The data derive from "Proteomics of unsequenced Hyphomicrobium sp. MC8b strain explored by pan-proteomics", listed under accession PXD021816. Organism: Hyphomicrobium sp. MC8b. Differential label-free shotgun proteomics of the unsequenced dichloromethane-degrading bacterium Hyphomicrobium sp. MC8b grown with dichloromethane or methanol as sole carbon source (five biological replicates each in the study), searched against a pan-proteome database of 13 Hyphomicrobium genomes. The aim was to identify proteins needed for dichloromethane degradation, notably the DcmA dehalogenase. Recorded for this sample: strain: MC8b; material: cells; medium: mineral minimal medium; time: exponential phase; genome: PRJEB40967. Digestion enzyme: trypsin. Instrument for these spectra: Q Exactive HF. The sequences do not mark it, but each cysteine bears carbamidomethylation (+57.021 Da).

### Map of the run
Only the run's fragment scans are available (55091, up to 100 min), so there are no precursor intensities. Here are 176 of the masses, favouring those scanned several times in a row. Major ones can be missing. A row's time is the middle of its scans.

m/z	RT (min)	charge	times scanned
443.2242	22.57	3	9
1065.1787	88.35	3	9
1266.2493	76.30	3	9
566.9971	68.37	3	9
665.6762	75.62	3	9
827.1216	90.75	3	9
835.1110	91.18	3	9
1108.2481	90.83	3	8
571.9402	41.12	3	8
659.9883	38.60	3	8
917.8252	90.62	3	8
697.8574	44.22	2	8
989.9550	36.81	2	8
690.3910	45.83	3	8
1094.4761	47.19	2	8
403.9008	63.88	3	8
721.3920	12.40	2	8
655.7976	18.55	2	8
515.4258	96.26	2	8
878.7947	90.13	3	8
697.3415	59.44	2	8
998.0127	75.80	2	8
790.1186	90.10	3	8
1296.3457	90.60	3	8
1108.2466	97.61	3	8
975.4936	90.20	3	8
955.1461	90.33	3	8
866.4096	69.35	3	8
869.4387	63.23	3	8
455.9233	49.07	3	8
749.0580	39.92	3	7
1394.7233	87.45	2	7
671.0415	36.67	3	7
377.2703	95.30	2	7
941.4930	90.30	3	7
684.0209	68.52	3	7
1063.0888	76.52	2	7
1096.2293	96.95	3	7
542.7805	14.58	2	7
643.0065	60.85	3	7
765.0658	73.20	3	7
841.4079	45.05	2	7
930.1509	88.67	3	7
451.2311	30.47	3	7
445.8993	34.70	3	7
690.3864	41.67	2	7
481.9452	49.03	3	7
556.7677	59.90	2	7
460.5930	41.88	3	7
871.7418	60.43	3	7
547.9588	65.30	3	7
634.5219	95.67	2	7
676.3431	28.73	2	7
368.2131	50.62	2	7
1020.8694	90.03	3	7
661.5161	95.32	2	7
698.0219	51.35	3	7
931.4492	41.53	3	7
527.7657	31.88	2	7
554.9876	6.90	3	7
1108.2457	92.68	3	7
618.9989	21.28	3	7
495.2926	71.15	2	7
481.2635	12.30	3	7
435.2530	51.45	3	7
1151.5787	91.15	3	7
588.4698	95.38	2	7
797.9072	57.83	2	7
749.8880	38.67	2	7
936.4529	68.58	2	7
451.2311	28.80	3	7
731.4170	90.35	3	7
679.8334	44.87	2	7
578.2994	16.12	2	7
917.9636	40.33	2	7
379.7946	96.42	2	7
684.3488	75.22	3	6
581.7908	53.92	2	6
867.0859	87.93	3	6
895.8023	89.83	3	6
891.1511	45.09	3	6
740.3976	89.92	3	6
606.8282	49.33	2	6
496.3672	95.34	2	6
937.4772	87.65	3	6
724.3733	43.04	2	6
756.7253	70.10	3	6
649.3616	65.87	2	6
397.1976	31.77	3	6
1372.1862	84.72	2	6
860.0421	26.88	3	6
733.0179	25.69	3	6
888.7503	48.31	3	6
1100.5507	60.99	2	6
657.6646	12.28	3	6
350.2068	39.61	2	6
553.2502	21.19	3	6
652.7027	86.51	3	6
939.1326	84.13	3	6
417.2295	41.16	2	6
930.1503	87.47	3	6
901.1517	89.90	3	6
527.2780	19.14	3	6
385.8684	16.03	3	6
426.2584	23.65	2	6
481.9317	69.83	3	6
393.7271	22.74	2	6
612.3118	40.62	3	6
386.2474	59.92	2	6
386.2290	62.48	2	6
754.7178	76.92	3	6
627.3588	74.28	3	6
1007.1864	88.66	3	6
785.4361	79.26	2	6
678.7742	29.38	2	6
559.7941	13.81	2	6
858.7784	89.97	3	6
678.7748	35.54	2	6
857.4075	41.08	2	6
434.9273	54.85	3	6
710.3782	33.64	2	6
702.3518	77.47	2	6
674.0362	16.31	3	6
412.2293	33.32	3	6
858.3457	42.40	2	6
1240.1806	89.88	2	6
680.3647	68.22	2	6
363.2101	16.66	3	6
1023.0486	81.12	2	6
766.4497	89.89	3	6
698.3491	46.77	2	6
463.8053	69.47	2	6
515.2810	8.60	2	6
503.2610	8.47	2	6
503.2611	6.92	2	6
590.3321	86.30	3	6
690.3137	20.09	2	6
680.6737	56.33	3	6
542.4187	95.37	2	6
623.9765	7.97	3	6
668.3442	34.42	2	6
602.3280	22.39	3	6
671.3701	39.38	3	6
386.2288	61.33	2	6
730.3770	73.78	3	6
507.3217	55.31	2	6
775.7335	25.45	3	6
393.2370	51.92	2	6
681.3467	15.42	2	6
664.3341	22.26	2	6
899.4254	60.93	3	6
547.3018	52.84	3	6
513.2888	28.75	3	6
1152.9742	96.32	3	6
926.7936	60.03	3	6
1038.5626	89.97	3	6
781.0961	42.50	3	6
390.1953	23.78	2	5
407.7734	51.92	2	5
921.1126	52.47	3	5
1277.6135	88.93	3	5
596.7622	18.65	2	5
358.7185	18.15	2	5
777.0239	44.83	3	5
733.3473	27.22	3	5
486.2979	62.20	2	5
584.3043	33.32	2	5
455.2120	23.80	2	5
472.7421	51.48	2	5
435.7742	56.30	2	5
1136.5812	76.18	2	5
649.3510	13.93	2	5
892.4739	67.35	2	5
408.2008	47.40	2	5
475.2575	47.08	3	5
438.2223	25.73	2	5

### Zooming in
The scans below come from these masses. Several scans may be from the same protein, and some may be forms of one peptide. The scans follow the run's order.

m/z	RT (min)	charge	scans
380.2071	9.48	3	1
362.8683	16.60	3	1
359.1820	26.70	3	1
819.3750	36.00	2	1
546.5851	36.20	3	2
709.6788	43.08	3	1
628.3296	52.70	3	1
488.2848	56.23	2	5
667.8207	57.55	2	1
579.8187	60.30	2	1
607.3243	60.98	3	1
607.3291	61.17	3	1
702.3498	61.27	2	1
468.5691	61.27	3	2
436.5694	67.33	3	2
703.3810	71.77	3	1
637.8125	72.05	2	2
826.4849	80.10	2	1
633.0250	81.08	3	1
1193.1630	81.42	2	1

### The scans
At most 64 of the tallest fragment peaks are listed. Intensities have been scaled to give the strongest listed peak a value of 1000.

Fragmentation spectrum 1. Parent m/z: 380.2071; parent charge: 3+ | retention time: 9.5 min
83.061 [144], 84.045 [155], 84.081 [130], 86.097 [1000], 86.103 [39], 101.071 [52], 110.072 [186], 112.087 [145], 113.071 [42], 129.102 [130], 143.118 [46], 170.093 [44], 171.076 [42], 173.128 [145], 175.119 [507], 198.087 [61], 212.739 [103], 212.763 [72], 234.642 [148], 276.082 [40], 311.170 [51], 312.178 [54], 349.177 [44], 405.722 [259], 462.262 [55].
Peptide: QSILNDRHR
Confidence: 0.99
Other candidates: n/a
Annotated peaks: Imm-Q-NH3 at 84.05; Imm-L/I at 86.10; a1 at 101.07; Imm-H at 110.07; Imm-R-NH3 at 112.09; y1 at 175.12; b2-H2O at 198.09; y3^2 at 234.64; b3-H2O at 311.17; y2 at 312.18; y5^2 at 349.18; y6^2 at 405.72; y7^2 at 462.26

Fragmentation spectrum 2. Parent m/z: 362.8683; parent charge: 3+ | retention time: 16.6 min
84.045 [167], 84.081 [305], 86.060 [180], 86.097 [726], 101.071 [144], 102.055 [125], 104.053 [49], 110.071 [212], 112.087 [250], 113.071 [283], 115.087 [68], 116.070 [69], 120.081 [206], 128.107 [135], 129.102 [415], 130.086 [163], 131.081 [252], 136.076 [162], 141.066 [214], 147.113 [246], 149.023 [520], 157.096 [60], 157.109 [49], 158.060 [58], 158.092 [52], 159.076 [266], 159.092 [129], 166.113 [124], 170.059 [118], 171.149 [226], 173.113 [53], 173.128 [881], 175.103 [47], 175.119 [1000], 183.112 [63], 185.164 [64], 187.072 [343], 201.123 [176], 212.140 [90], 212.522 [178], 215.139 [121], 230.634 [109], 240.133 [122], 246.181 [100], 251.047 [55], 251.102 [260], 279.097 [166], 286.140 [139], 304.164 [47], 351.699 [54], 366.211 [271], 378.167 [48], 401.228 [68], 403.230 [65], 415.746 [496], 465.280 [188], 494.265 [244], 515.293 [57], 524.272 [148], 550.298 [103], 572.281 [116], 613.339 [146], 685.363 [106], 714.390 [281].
Peptide: VADVLEERR
Confidence: 0.99
Other candidates: n/a
Annotated peaks: Imm-E-H2O at 84.05; Imm-L/I at 86.10; Imm-E at 102.06; Imm-R-NH3 at 112.09; y1-H2O at 157.11; y1-NH3 at 158.09; y2^2 at 166.11; y1 at 175.12; y3^2 at 230.63; b3 at 286.14; y5^2 at 351.70; y6^2 at 401.23; y8^2 at 494.27; y4-NH3 at 572.28; y5-NH3 at 685.36

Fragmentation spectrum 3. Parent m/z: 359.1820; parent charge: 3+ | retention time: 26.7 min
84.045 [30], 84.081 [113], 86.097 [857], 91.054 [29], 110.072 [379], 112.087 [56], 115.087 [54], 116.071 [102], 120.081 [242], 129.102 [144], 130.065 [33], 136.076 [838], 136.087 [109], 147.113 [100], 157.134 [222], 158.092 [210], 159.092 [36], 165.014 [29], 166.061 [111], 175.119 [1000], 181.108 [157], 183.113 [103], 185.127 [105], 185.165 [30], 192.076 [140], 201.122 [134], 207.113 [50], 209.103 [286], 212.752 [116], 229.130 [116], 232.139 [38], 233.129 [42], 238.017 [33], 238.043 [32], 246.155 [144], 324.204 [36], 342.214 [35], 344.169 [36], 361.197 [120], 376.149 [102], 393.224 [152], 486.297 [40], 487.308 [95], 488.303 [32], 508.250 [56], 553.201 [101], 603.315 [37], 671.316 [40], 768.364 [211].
Peptide: VAHPYDFAR
Confidence: 0.99
Other candidates: n/a
Annotated peaks: Imm-H at 110.07; Imm-R-NH3 at 112.09; Imm-F at 120.08; Imm-Y at 136.08; y1-NH3 at 158.09; y1 at 175.12; AH-CO internal at 181.11; AH internal at 209.10; y2-NH3 at 229.13; y2 at 246.16; PYD internal at 376.15; y3 at 393.22; y4 at 508.25; y5 at 671.32; y6 at 768.36

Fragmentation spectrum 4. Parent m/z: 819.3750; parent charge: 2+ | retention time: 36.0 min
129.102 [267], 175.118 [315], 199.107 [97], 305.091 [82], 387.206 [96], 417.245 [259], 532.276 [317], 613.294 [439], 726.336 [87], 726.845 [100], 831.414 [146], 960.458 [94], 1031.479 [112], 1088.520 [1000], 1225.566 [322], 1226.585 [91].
Peptide: GEPEHGAELADDLER
Confidence: 0.99
Other candidates: n/a
Annotated peaks: y1 at 175.12; y3 at 417.25; y4 at 532.28; y11^2 at 613.29; y13^2 at 726.34; y7 at 831.41; y8 at 960.46; y10 at 1088.52; y11 at 1225.57

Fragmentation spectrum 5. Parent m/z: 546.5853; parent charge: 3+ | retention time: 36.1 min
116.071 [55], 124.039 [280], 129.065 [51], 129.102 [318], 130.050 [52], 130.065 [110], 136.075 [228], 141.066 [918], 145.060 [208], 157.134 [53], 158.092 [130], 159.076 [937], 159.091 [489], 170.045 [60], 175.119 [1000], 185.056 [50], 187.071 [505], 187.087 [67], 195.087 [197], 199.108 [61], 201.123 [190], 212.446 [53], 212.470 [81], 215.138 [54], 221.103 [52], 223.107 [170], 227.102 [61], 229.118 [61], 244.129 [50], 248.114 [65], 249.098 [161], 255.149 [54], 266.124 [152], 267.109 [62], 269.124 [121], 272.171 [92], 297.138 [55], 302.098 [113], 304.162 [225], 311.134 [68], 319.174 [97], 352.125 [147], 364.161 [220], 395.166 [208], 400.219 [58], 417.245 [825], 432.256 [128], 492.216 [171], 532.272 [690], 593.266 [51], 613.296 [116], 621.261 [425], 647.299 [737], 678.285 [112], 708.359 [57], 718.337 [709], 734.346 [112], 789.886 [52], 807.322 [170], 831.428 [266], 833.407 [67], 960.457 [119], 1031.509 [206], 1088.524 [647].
The same neutral mass as scan 4, at another charge and at about the same time. The peaks in common include that scan's y1, y3, y4, y7, y8, y10 and y11^2.
Peptide: GEPEHGAELADDLER
Confidence: 0.99
Other candidates: n/a
Annotated peaks: GA internal at 129.07; y1-NH3 at 158.09; a2 at 159.08; y1 at 175.12; b2 at 187.07; HG internal at 195.09; EP-CO internal at 199.11; DL-CO internal at 201.12; EP internal at 227.10; DL internal at 229.12; EH-H2O internal at 249.10; HGA internal at 266.12; EH internal at 267.11; ADD internal at 302.10; y2 at 304.16; PEH internal at 364.16; b8-H2O^2 at 395.17; y3-NH3 at 400.22; y3 at 417.25; PEHGA internal at 492.22; y4 at 532.27; y11^2 at 613.30; PEHGAE internal at 621.26; y5 at 647.30; b7 at 678.29; y6 at 718.34; b8 at 807.32; y7 at 831.43; y8 at 960.46; y9 at 1031.51; y10 at 1088.52

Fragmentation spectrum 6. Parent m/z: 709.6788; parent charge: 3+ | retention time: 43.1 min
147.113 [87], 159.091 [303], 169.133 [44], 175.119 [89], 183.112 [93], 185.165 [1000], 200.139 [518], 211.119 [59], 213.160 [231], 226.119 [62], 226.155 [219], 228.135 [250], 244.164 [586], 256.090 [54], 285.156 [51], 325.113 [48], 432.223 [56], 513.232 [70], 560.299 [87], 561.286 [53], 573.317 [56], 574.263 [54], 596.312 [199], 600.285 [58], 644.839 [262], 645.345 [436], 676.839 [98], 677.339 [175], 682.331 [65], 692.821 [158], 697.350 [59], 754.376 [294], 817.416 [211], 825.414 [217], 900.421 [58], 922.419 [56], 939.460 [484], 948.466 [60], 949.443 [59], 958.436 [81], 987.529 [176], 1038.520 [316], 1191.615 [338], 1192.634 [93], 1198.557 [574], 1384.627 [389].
Peptide: VLDGTSGLWCVNAGHCRPK
Confidence: 0.99
Other candidates: n/a
Annotated peaks: y1 at 147.11; Imm-W at 159.09; a2 at 185.17; b2 at 213.16; y2-H2O at 226.16; y2 at 244.16; VNA internal at 285.16; y4 at 560.30; y11^2 at 692.82; y5 at 697.35; y6 at 754.38; y7 at 825.41; y16^2 at 900.42; y8-NH3 at 922.42; y8 at 939.46; y9 at 1038.52; y10 at 1198.56; y11 at 1384.63

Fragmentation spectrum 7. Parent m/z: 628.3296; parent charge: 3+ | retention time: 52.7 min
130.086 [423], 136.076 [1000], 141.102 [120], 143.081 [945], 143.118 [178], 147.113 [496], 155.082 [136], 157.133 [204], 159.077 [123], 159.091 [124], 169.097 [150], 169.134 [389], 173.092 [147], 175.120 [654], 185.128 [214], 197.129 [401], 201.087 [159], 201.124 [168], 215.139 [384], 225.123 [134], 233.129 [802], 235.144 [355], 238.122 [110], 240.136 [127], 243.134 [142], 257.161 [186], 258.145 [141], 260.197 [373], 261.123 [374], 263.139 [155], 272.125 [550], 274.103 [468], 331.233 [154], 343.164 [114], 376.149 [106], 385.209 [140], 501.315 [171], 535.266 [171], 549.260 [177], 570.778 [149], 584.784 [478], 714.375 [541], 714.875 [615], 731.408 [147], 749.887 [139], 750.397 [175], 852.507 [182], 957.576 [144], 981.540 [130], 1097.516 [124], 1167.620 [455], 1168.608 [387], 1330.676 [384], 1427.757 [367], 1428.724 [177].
Peptide: AAELAPYWEERVHALK
Confidence: 0.99
Other candidates: n/a
Annotated peaks: y1-NH3 at 130.09; Imm-Y at 136.08; AP-CO internal at 141.10; b2 at 143.08; y1 at 147.11; LA-CO internal at 157.13; Imm-W at 159.09; AP internal at 169.10; AE-CO internal at 173.09; LA internal at 185.13; AE internal at 201.09; EL-CO internal at 215.14; EL-H2O internal at 225.12; PY-CO internal at 233.13; EL internal at 243.13; y2 at 260.20; PY internal at 261.12; b3 at 272.13; y3 at 331.23; b4 at 385.21; y11^2 at 714.38; y11^2+i at 714.88; y12^2 at 749.89; y7 at 852.51; y8 at 981.54; y9 at 1167.62; y10 at 1330.68; y11 at 1427.76

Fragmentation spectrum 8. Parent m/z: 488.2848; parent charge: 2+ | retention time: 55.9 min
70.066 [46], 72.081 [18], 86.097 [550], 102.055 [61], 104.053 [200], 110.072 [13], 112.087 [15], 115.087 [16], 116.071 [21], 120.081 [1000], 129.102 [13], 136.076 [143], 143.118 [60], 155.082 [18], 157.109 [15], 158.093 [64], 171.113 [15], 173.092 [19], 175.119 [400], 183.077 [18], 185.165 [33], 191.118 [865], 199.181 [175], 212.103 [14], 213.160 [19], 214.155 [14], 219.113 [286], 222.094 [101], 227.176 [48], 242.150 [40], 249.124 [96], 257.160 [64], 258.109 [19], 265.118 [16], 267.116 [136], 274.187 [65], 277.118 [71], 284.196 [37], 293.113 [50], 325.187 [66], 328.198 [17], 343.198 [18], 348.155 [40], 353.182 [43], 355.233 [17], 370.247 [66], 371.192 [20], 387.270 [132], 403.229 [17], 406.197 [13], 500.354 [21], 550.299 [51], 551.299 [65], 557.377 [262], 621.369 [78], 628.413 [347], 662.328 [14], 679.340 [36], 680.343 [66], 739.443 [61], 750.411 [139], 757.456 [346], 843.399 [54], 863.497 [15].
Peptide: AFEAGLLVR
Confidence: 0.99
Other candidates: n/a
Annotated peaks: Imm-V at 72.08; Imm-L/I at 86.10; Imm-E at 102.06; Imm-R-NH3 at 112.09; Imm-F at 120.08; GL-CO internal at 143.12; y1-H2O at 157.11; y1-NH3 at 158.09; GL internal at 171.11; y1 at 175.12; LV-CO internal at 185.17; a2 at 191.12; LL-CO internal at 199.18; LV internal at 213.16; b2 at 219.11; LL internal at 227.18; AGL internal at 242.15; FE-CO internal at 249.12; y2-NH3 at 257.16; EAG internal at 258.11; y2 at 274.19; FE internal at 277.12; GLL internal at 284.20; b3 at 348.16; AGLL internal at 355.23; y3-NH3 at 370.25; EAGL internal at 371.19; y3 at 387.27; y4 at 500.35; y5 at 557.38; y6 at 628.41; y7-H2O at 739.44; y7 at 757.46

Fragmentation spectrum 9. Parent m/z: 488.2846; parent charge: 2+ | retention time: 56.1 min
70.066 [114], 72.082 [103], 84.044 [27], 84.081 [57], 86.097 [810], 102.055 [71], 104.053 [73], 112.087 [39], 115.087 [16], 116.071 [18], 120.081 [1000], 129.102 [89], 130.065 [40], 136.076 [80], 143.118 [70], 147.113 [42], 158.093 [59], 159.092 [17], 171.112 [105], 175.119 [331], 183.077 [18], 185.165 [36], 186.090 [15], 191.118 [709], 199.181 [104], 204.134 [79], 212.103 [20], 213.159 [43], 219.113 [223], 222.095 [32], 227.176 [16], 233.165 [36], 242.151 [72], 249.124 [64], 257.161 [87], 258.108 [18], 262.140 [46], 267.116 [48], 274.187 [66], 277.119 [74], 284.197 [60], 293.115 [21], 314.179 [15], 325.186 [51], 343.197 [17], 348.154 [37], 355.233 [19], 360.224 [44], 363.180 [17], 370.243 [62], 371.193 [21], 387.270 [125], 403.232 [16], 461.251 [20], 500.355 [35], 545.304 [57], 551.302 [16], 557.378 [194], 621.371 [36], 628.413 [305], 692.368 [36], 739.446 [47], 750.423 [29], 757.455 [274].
Same precursor as scan 8 and at about the same time. The peaks in common include scan 8's b3, y1, y2, y3, y4, y5, y6 and y7.
Peptide: AFEAGLLVR
Confidence: 0.99
Other candidates: n/a
Annotated peaks: Imm-V at 72.08; Imm-E-H2O at 84.04; Imm-L/I at 86.10; Imm-E at 102.06; Imm-R-NH3 at 112.09; Imm-F at 120.08; GL-CO internal at 143.12; y1-NH3 at 158.09; GL internal at 171.11; y1 at 175.12; LV-CO internal at 185.17; a2 at 191.12; LL-CO internal at 199.18; LV internal at 213.16; b2 at 219.11; LL internal at 227.18; AGL internal at 242.15; FE-CO internal at 249.12; y2-NH3 at 257.16; EAG internal at 258.11; y2 at 274.19; FE internal at 277.12; GLL internal at 284.20; b3 at 348.15; AGLL internal at 355.23; y3-NH3 at 370.24; EAGL internal at 371.19; y3 at 387.27; y4 at 500.36; y5 at 557.38; y6 at 628.41; y7-H2O at 739.45; y7 at 757.46

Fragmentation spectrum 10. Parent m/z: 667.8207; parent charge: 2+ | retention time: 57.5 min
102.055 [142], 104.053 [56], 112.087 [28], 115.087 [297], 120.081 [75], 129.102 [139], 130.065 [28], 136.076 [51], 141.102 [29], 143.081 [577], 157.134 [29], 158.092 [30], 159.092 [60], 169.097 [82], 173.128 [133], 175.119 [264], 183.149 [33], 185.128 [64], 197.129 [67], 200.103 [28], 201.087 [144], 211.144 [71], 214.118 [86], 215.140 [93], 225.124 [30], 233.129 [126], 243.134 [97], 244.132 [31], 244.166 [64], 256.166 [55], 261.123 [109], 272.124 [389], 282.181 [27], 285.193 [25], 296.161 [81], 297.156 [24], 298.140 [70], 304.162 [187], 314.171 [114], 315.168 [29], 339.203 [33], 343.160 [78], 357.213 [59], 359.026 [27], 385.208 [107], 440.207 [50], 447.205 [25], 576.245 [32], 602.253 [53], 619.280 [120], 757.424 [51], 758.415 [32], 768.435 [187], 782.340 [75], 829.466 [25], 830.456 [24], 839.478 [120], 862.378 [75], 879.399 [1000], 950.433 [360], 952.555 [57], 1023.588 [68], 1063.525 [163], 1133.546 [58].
Relative to scan 7, this peptide measures about 548.34 Da lighter. Shared peaks include that scan's b2, b3 and b4. Shifted by that mass, divided by the ion's charge: that scan's y7 to 304.16 (y2 here), y9 to 619.28 (y4 here), y10 to 782.34 (y5 here), y11 to 879.40 (y6 here), y11^2 to 440.21 (y6^2 here).
Peptide: AAELAPYWEER
Confidence: 0.99
Other candidates: n/a
Annotated peaks: Imm-E at 102.06; Imm-R-NH3 at 112.09; a2 at 115.09; Imm-Y at 136.08; AP-CO internal at 141.10; b2 at 143.08; LA-CO internal at 157.13; y1-NH3 at 158.09; Imm-W at 159.09; AP internal at 169.10; y1 at 175.12; LA internal at 185.13; AE internal at 201.09; EL-CO internal at 215.14; EL-H2O internal at 225.12; PY-CO internal at 233.13; EL internal at 243.13; a3 at 244.13; PY internal at 261.12; b3 at 272.12; LAP internal at 282.18; AEL-H2O internal at 296.16; y2 at 304.16; AEL internal at 314.17; a4 at 357.21; b4 at 385.21; y6^2 at 440.21; PYW internal at 447.21; PYWE internal at 576.25; y4-NH3 at 602.25; y4 at 619.28; y5 at 782.34; y6-NH3 at 862.38; y6 at 879.40; y7 at 950.43; y8 at 1063.53
Probably co-isolated: AAGIAIAPSPAALGR, charge 2, m/z 668.39; its peaks: b3 at 200.10; y8 at 768.44; y9 at 839.48; y10 at 952.56; y11 at 1023.59

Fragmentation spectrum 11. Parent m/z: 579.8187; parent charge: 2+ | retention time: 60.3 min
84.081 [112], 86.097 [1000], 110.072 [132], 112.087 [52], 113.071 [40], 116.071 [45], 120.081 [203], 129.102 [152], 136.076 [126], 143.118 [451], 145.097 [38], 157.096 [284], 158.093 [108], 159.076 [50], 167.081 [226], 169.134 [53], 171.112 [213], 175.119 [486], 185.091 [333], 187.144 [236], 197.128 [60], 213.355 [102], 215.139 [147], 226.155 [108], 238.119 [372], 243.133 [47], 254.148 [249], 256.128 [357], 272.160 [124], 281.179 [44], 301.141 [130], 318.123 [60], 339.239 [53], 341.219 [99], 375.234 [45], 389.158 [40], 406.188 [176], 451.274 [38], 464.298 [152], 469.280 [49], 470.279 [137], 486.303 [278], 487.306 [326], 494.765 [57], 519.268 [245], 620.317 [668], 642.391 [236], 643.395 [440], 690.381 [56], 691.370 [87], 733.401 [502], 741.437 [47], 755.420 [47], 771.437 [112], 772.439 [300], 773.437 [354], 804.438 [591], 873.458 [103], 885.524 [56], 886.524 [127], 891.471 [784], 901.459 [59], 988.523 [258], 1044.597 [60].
Peptide: GLPSALTLACR
Confidence: 0.99
Other candidates: n/a
Annotated peaks: Imm-L/I at 86.10; Imm-R-NH3 at 112.09; a2 at 143.12; PS-CO internal at 157.10; y1-NH3 at 158.09; SA internal at 159.08; PS-H2O internal at 167.08; b2 at 171.11; y1 at 175.12; PS internal at 185.09; LT-CO internal at 187.14; LT-H2O internal at 197.13; LT internal at 215.14; PSA-H2O internal at 238.12; SAL-H2O internal at 254.15; PSA internal at 256.13; SAL internal at 272.16; y2-NH3 at 318.12; y3-NH3 at 389.16; y3 at 406.19; y9^2 at 494.77; y4 at 519.27; y5 at 620.32; y6 at 733.40; y7 at 804.44; y8-H2O at 873.46; y8 at 891.47; y9 at 988.52

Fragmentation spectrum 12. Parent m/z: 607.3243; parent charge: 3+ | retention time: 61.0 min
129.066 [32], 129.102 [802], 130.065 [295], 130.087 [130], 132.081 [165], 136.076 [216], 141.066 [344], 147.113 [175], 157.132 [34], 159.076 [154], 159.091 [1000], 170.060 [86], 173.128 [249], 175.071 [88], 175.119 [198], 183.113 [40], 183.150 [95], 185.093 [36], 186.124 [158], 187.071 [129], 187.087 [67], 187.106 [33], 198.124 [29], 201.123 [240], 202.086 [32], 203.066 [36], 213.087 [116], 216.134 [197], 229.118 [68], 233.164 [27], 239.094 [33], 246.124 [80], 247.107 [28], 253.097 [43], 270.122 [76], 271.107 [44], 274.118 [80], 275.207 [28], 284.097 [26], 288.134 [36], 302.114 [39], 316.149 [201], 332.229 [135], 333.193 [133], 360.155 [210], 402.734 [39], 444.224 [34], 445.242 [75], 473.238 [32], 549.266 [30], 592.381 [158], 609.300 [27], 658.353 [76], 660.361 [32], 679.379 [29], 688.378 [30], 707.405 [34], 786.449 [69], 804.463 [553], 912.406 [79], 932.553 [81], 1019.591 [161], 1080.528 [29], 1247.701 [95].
Peptide: ADWTVDLSKPDFIGKK
Confidence: 0.99
Other candidates: n/a
Annotated peaks: y1-H2O at 129.10; y1-NH3 at 130.09; y1 at 147.11; a2 at 159.08; Imm-W at 159.09; b2 at 187.07; y2 at 275.21; TVD internal at 316.15; y3 at 332.23; PDF internal at 360.16; y7^2 at 402.73; PDFI internal at 473.24; y5 at 592.38; PDFIGK internal at 658.35; y6 at 707.41; y7-H2O at 786.45; y7 at 804.46; y8 at 932.55; y9 at 1019.59; y11 at 1247.70

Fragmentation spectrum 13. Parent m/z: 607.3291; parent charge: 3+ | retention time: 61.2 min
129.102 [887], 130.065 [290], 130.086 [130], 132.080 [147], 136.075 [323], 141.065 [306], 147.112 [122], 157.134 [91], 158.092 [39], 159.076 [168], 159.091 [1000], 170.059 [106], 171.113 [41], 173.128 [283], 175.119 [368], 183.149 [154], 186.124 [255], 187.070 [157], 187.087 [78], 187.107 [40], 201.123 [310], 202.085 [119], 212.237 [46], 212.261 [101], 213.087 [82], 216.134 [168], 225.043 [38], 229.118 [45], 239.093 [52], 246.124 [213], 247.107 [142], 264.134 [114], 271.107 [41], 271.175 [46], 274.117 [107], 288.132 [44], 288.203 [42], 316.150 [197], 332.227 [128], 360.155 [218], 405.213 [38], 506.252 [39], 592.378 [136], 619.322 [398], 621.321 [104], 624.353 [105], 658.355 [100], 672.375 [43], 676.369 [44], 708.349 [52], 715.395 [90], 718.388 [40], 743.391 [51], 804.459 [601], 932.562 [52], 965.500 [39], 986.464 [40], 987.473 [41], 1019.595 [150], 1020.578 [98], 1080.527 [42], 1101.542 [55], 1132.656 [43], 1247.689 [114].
The same precursor as scan 12 and at about the same time. The peaks in common include that scan's b2, y1, y3, y5, y7, y8, y9 and y11.
Peptide: ADWTVDLSKPDFIGKK
Confidence: 0.90
Other candidates: n/a
Annotated peaks: y1-H2O at 129.10; y1-NH3 at 130.09; y1 at 147.11; a2 at 159.08; Imm-W at 159.09; b2 at 187.07; TVD internal at 316.15; y3 at 332.23; PDF internal at 360.16; y5 at 592.38; y11^2 at 624.35; PDFIGK internal at 658.36; y13-H2O^2 at 715.40; y7 at 804.46; y8 at 932.56; y9 at 1019.60; y10 at 1132.66; y11 at 1247.69

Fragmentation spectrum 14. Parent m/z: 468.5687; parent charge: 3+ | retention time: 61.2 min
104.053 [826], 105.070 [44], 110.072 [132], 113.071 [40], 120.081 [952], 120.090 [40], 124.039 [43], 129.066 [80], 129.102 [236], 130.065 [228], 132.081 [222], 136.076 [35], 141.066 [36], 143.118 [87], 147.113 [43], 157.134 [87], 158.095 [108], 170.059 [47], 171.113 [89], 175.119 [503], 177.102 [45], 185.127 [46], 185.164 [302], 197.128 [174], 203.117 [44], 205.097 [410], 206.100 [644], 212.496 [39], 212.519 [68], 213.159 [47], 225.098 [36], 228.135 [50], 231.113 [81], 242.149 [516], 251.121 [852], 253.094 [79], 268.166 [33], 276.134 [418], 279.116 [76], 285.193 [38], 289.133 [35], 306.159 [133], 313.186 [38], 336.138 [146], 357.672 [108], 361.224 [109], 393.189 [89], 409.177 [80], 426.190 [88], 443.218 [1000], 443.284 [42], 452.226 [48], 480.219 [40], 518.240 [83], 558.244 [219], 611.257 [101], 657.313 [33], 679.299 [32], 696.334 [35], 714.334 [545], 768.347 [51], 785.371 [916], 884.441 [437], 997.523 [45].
Peptide: MFGALVAGVDHMR
Confidence: 0.99
Other candidates: n/a
Annotated peaks: Imm-M at 104.05; Imm-H at 110.07; Imm-F at 120.08; GA internal at 129.07; VA-CO internal at 143.12; AL-CO internal at 157.13; y1-NH3 at 158.10; VA internal at 171.11; y1 at 175.12; FG-CO internal at 177.10; AL internal at 185.13; LV-CO internal at 185.16; FG internal at 205.10; LV internal at 213.16; DH-CO internal at 225.10; VAG internal at 228.14; GAL internal at 242.15; a2 at 251.12; DH internal at 253.09; FGA internal at 276.13; b2 at 279.12; y2-NH3 at 289.13; y2 at 306.16; b3 at 336.14; y6^2 at 357.67; y7^2 at 393.19; y3-NH3 at 426.19; y3 at 443.22; y4 at 558.24; y5 at 657.31; y6 at 714.33; y7-NH3 at 768.35; y7 at 785.37; y8 at 884.44; y9 at 997.52

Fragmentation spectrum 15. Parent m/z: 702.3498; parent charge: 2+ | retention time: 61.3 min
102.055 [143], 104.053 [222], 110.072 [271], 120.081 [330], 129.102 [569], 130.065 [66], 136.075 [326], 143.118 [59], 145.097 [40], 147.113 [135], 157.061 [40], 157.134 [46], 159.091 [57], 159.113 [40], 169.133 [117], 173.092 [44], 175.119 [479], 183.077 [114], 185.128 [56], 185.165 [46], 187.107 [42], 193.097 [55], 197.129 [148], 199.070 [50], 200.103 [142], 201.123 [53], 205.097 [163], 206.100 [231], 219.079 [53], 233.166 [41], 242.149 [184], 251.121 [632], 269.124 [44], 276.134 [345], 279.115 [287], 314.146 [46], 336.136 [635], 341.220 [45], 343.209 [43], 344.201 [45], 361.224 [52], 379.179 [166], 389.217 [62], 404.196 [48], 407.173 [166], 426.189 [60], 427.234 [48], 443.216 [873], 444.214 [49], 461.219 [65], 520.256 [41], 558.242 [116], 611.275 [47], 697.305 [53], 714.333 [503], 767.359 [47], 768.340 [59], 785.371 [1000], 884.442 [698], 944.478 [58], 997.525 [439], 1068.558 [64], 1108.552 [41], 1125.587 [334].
Same neutral mass as scan 14, in a different charge state and at about the same time. Recurring here: scan 14's b3, y1, y3, y4, y6, y7, y8 and y9.
Peptide: MFGALVAGVDHMR
Confidence: 0.99
Other candidates: n/a
Annotated peaks: Imm-M at 104.05; Imm-H at 110.07; Imm-F at 120.08; AL-CO internal at 157.13; y1 at 175.12; AL internal at 185.13; FG internal at 205.10; GAL internal at 242.15; a2 at 251.12; FGA internal at 276.13; b2 at 279.12; b3 at 336.14; GALV internal at 341.22; a4 at 379.18; FGAL internal at 389.22; b4 at 407.17; y3-NH3 at 426.19; y3 at 443.22; b5 at 520.26; y4 at 558.24; y6-NH3 at 697.31; y6 at 714.33; y7-H2O at 767.36; y7-NH3 at 768.34; y7 at 785.37; y8 at 884.44; y9 at 997.53; y10 at 1068.56; y11-NH3 at 1108.55; y11 at 1125.59

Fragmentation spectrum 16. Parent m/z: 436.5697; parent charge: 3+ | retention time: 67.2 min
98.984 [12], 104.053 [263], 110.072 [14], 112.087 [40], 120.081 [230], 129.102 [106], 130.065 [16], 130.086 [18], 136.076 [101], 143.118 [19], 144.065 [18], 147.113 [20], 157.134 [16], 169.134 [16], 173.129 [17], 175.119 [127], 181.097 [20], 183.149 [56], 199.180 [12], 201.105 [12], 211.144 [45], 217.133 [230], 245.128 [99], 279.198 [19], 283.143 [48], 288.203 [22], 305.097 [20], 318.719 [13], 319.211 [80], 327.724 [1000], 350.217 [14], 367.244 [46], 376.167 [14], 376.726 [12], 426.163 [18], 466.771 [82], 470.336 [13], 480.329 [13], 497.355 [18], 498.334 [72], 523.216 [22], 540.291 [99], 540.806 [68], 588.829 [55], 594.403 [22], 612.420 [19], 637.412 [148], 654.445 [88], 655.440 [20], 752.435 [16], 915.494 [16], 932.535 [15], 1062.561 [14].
Peptide: MPFYDPLRLR
Confidence: 0.99
Other candidates: n/a
Annotated peaks: Imm-M at 104.05; Imm-R-NH3 at 112.09; Imm-F at 120.08; Imm-Y at 136.08; y1 at 175.12; PL-CO internal at 183.15; a2 at 201.11; PL internal at 211.14; PF-CO internal at 217.13; PF internal at 245.13; y4^2 at 279.20; y2 at 288.20; y5-NH3^2 at 319.21; y5^2 at 327.72; PLR internal at 367.24; b3 at 376.17; y6-NH3^2 at 376.73; FYD internal at 426.16; y7^2 at 466.77; PLRL internal at 480.33; PFYD internal at 523.22; y9^2 at 588.83; y5-NH3 at 637.41; y5 at 654.45; y6-NH3 at 752.44; y7-NH3 at 915.49; y7 at 932.54; y8-NH3 at 1062.56

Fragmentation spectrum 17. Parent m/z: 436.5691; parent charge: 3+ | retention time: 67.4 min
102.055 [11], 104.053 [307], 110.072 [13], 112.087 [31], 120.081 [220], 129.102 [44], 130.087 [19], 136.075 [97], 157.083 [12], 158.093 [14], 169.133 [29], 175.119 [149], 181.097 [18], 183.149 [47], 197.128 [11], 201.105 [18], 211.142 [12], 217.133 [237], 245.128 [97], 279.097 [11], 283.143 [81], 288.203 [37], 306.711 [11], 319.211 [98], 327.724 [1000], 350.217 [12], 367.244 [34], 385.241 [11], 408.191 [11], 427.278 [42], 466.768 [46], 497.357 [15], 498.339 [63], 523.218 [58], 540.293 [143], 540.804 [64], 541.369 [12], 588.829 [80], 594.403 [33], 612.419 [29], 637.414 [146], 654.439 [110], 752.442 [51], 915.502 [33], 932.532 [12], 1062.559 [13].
The same precursor as scan 16 and at about the same time. Shared peaks include scan 16's y1, y2, y5, y5^2, y7, y7^2 and y9^2.
Peptide: MPFYDPLRLR
Confidence: 0.99
Other candidates: n/a
Annotated peaks: Imm-M at 104.05; Imm-R-NH3 at 112.09; Imm-F at 120.08; Imm-Y at 136.08; y1-NH3 at 158.09; y1 at 175.12; PL-CO internal at 183.15; a2 at 201.11; PL internal at 211.14; PF-CO internal at 217.13; PF internal at 245.13; YD internal at 279.10; y2 at 288.20; y5-NH3^2 at 319.21; y5^2 at 327.72; PLR internal at 367.24; y6^2 at 385.24; PFY internal at 408.19; y3-NH3 at 427.28; y7^2 at 466.77; PFYD internal at 523.22; y9^2 at 588.83; y5-NH3 at 637.41; y5 at 654.44; y6-NH3 at 752.44; y7-NH3 at 915.50; y7 at 932.53

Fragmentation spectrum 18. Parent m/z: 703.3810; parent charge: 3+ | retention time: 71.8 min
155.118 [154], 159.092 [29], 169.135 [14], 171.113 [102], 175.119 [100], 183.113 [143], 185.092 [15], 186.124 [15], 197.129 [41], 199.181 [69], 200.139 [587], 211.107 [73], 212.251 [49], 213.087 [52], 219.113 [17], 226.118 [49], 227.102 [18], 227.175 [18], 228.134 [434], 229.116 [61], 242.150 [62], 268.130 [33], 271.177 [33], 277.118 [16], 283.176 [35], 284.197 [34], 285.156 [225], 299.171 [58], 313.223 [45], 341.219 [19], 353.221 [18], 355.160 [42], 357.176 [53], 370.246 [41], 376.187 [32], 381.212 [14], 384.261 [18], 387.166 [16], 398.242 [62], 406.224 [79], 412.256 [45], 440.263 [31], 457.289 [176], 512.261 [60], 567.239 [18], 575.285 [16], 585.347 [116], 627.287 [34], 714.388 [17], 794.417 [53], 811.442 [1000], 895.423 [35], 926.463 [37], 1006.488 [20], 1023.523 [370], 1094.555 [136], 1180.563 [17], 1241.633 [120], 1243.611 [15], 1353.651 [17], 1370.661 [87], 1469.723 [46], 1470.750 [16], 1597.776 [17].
Peptide: NIGLIGAVEFEPDPAQPGKR
Confidence: 0.90
Other candidates: n/a
Annotated peaks: IG internal at 171.11; y1 at 175.12; PD-CO internal at 185.09; GK internal at 186.12; LI-CO internal at 199.18; a2 at 200.14; b2-NH3 at 211.11; PD internal at 213.09; QP internal at 226.12; EP internal at 227.10; LI internal at 227.18; b2 at 228.13; IGA internal at 242.15; b3-NH3 at 268.13; EF internal at 277.12; PGK internal at 283.18; IGL internal at 284.20; b3 at 285.16; GLIG internal at 341.22; GAVE internal at 357.18; a4 at 370.25; VEF internal at 376.19; b4-NH3 at 381.21; b4 at 398.24; y4-NH3 at 440.26; y4 at 457.29; y5 at 585.35; y10 at 1094.56; y11 at 1241.63; y12-NH3 at 1353.65; y12 at 1370.66; y13 at 1469.72; y15 at 1597.78

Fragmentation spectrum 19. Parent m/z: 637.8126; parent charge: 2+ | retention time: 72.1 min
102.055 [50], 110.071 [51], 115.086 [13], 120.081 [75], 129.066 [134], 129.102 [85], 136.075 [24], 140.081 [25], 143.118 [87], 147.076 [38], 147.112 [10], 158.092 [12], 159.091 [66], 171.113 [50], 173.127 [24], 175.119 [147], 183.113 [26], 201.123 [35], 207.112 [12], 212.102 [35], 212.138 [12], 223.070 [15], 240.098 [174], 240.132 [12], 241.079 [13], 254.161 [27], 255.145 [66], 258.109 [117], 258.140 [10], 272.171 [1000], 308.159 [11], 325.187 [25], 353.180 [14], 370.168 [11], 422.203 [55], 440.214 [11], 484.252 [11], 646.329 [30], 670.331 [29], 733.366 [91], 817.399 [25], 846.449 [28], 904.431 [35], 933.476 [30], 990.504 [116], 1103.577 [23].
Peptide: EQISFWPDPR
Confidence: 0.99
Other candidates: n/a
Annotated peaks: a1 at 102.06; Imm-F at 120.08; y1-NH3 at 158.09; Imm-W at 159.09; IS-CO internal at 173.13; y1 at 175.12; IS-H2O internal at 183.11; IS internal at 201.12; b2-H2O at 240.10; b2-NH3 at 241.08; y2-H2O at 254.16; y2-NH3 at 255.15; b2 at 258.11; y2 at 272.17; b3-H2O at 353.18; y3-NH3 at 370.17; b4-H2O at 440.21; y4 at 484.25; y5 at 670.33; y6 at 817.40; y7 at 904.43

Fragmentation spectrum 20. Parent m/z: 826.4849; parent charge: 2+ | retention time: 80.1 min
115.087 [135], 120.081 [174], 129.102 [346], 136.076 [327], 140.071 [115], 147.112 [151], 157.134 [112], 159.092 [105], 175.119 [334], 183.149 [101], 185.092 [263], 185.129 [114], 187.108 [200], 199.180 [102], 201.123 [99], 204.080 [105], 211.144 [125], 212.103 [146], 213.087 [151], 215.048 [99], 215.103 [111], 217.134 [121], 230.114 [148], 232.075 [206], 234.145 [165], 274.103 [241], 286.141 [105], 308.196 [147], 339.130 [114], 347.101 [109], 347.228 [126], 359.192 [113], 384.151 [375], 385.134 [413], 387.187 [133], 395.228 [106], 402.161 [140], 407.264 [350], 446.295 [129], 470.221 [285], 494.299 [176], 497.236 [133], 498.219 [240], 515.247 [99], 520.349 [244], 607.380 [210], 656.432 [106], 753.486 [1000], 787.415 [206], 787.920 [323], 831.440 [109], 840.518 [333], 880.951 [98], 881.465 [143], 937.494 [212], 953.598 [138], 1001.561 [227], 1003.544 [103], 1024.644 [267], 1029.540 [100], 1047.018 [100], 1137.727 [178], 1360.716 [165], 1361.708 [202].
Peptide: QTGDIIALSPPLVISK
Confidence: 0.99
Other candidates: n/a
Annotated peaks: y1-H2O at 129.10; y1 at 147.11; b2-H2O at 212.10; b2-NH3 at 213.09; b2 at 230.11; y2 at 234.15; TGD internal at 274.10; GDI internal at 286.14; PPL internal at 308.20; y3 at 347.23; b4-H2O at 384.15; b4-NH3 at 385.13; TGDI internal at 387.19; LSPP internal at 395.23; b4 at 402.16; PPLV internal at 407.26; y4 at 446.30; b5-H2O at 497.24; b5-NH3 at 498.22; b5 at 515.25; PPLVI internal at 520.35; PPLVIS internal at 607.38; y6 at 656.43; y7 at 753.49; y8 at 840.52; b9-H2O at 881.47; y9 at 953.60; y10 at 1024.64; y11 at 1137.73

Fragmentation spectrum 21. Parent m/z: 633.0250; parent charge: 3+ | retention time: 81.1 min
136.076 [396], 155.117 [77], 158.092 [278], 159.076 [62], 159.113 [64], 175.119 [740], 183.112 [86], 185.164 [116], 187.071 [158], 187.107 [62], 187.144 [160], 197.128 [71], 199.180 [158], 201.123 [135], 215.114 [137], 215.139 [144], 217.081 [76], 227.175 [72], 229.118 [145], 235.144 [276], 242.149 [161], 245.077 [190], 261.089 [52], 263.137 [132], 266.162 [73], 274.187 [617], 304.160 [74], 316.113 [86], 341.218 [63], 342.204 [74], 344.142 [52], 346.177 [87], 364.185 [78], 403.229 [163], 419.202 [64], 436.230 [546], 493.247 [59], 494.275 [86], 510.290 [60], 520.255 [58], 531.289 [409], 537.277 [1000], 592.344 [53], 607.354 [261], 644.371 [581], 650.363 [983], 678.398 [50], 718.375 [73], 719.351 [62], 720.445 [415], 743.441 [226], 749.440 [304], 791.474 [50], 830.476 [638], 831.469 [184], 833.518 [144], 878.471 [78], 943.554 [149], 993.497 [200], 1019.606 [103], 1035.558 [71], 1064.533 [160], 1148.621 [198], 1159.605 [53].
Peptide: KHDILLIADEVITGFGR
Confidence: 0.99
Other candidates: n/a
Annotated peaks: y1-NH3 at 158.09; TG internal at 159.08; y1 at 175.12; AD internal at 187.07; IT-CO internal at 187.14; IT-H2O internal at 197.13; IL-CO internal at 199.18; DI-CO internal at 201.12; y2-NH3 at 215.11; IT internal at 215.14; DE-CO internal at 217.08; IL internal at 227.18; DI internal at 229.12; DE internal at 245.08; b2 at 266.16; ADE internal at 316.11; DIL internal at 342.20; DEV internal at 344.14; y4-NH3 at 419.20; y4 at 436.23; b4 at 494.28; b9^2 at 510.29; y5-NH3 at 520.26; y5 at 537.28; b5 at 607.35; y6 at 650.36; b6 at 720.45; y7 at 749.44; b7 at 833.52; y8 at 878.47; y9 at 993.50; b9 at 1019.61; y10 at 1064.53; b10 at 1148.62; y11-H2O at 1159.61
Probably co-isolated: VYTLMESEISVLQVER, charge 3, m/z 632.66; its peaks: b2 at 263.14; y2 at 304.16; b3 at 364.19; y3 at 403.23; y4 at 531.29; y5 at 644.37; y6 at 743.44; y7 at 830.48; y8 at 943.55

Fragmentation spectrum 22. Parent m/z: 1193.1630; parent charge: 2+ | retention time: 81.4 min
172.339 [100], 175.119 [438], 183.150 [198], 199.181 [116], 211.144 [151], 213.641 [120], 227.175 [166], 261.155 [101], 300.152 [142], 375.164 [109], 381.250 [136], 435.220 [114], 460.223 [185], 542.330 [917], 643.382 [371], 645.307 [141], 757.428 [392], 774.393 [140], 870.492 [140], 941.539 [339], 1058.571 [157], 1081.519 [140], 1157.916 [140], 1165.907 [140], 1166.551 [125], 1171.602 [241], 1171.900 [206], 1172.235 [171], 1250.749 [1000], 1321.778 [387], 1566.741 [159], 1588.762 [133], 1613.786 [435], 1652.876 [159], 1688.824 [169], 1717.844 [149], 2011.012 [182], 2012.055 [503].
Peptide: ILEGYGVTETAPVLAINTPLANK selected as M+1
Confidence: 0.90
Other candidates: n/a
Annotated peaks: PL-CO internal at 183.15; a2 at 199.18; PL internal at 211.14; b2 at 227.18; y2 at 261.16; APVL internal at 381.25; y5 at 542.33; y6 at 643.38; y7 at 757.43; y8 at 870.49; y9 at 941.54; y12 at 1250.75; y13 at 1321.78; y20-NH3 at 2012.06

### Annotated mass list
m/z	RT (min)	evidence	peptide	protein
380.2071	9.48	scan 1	QSILNDRHR	Aminomethyltransferase (A0A1I7NF10)
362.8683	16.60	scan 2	VADVLEERR	atpF
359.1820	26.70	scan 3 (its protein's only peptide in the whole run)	VAHPYDFAR	Acylglycerophosphoethanolamine acyltransferase (N0BG34) (rests on one peptide)
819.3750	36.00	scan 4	GEPEHGAELADDLER	Beta-alanine--pyruvate transaminase (A0A1I7NFI6)
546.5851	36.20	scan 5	GEPEHGAELADDLER	Beta-alanine--pyruvate transaminase (A0A1I7NFI6)
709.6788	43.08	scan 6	VLDGTSGLWCVNAGHCRPK	Beta-alanine--pyruvate transaminase (A0A1I7NFI6)
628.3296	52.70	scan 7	AAELAPYWEERVHALK	Beta-alanine--pyruvate transaminase (A0A1I7NFI6)
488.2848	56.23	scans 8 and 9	AFEAGLLVR	Beta-alanine--pyruvate transaminase (A0A1I7NFI6)
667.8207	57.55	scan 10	AAELAPYWEER	Beta-alanine--pyruvate transaminase (A0A1I7NFI6)
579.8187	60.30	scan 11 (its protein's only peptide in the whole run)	GLPSALTLACR	gpsA (rests on one peptide)
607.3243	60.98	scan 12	ADWTVDLSKPDFIGKK	Aminomethyltransferase (A0A1I7NF10)
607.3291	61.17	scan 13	ADWTVDLSKPDFIGKK	Aminomethyltransferase (A0A1I7NF10)
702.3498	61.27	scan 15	MFGALVAGVDHMR	Beta-alanine--pyruvate transaminase (A0A1I7NFI6)
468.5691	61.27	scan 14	MFGALVAGVDHMR	Beta-alanine--pyruvate transaminase (A0A1I7NFI6)
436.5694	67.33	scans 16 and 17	MPFYDPLRLR	Aminomethyltransferase (A0A1I7NF10)
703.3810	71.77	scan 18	NIGLIGAVEFEPDPAQPGKR	a variant or close relative of Beta-alanine--pyruvate transaminase (A0A1I7NFI6)
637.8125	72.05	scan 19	EQISFWPDPR	Peptidase M75, Imelysin (N0B7J5)
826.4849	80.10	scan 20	QTGDIIALSPPLVISK	Beta-alanine--pyruvate transaminase (A0A1I7NFI6)
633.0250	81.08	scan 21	KHDILLIADEVITGFGR	Beta-alanine--pyruvate transaminase (A0A1I7NFI6)
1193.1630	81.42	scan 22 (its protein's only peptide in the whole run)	ILEGYGVTETAPVLAINTPLANK selected as M+1	Acylglycerophosphoethanolamine acyltransferase (N0BG34) (rests on one peptide)

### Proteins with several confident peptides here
- Scans 1, 12, 13, 16 and 17: 3 peptides of Aminomethyltransferase (SAMN04488557_1892, A0A1I7NF10, Hyphomicrobium facile). These scans cover residues 9-17, 260-275 and 359-368 of its 375 residues.
- Scans 3 and 22: 2 peptides of Acylglycerophosphoethanolamine acyltransferase (HYPDE_36943, N0BG34, Hyphomicrobium denitrificans). These scans cover residues 894-902 and 929-951 of its 1148 residues.
- Scans 4, 5, 6, 7, 8, 9, 10, 14, 15, 18, 20 and 21: 9 peptides of Beta-alanine--pyruvate transaminase (SAMN04488557_1915, A0A1I7NFI6, Hyphomicrobium facile) or of its close relatives.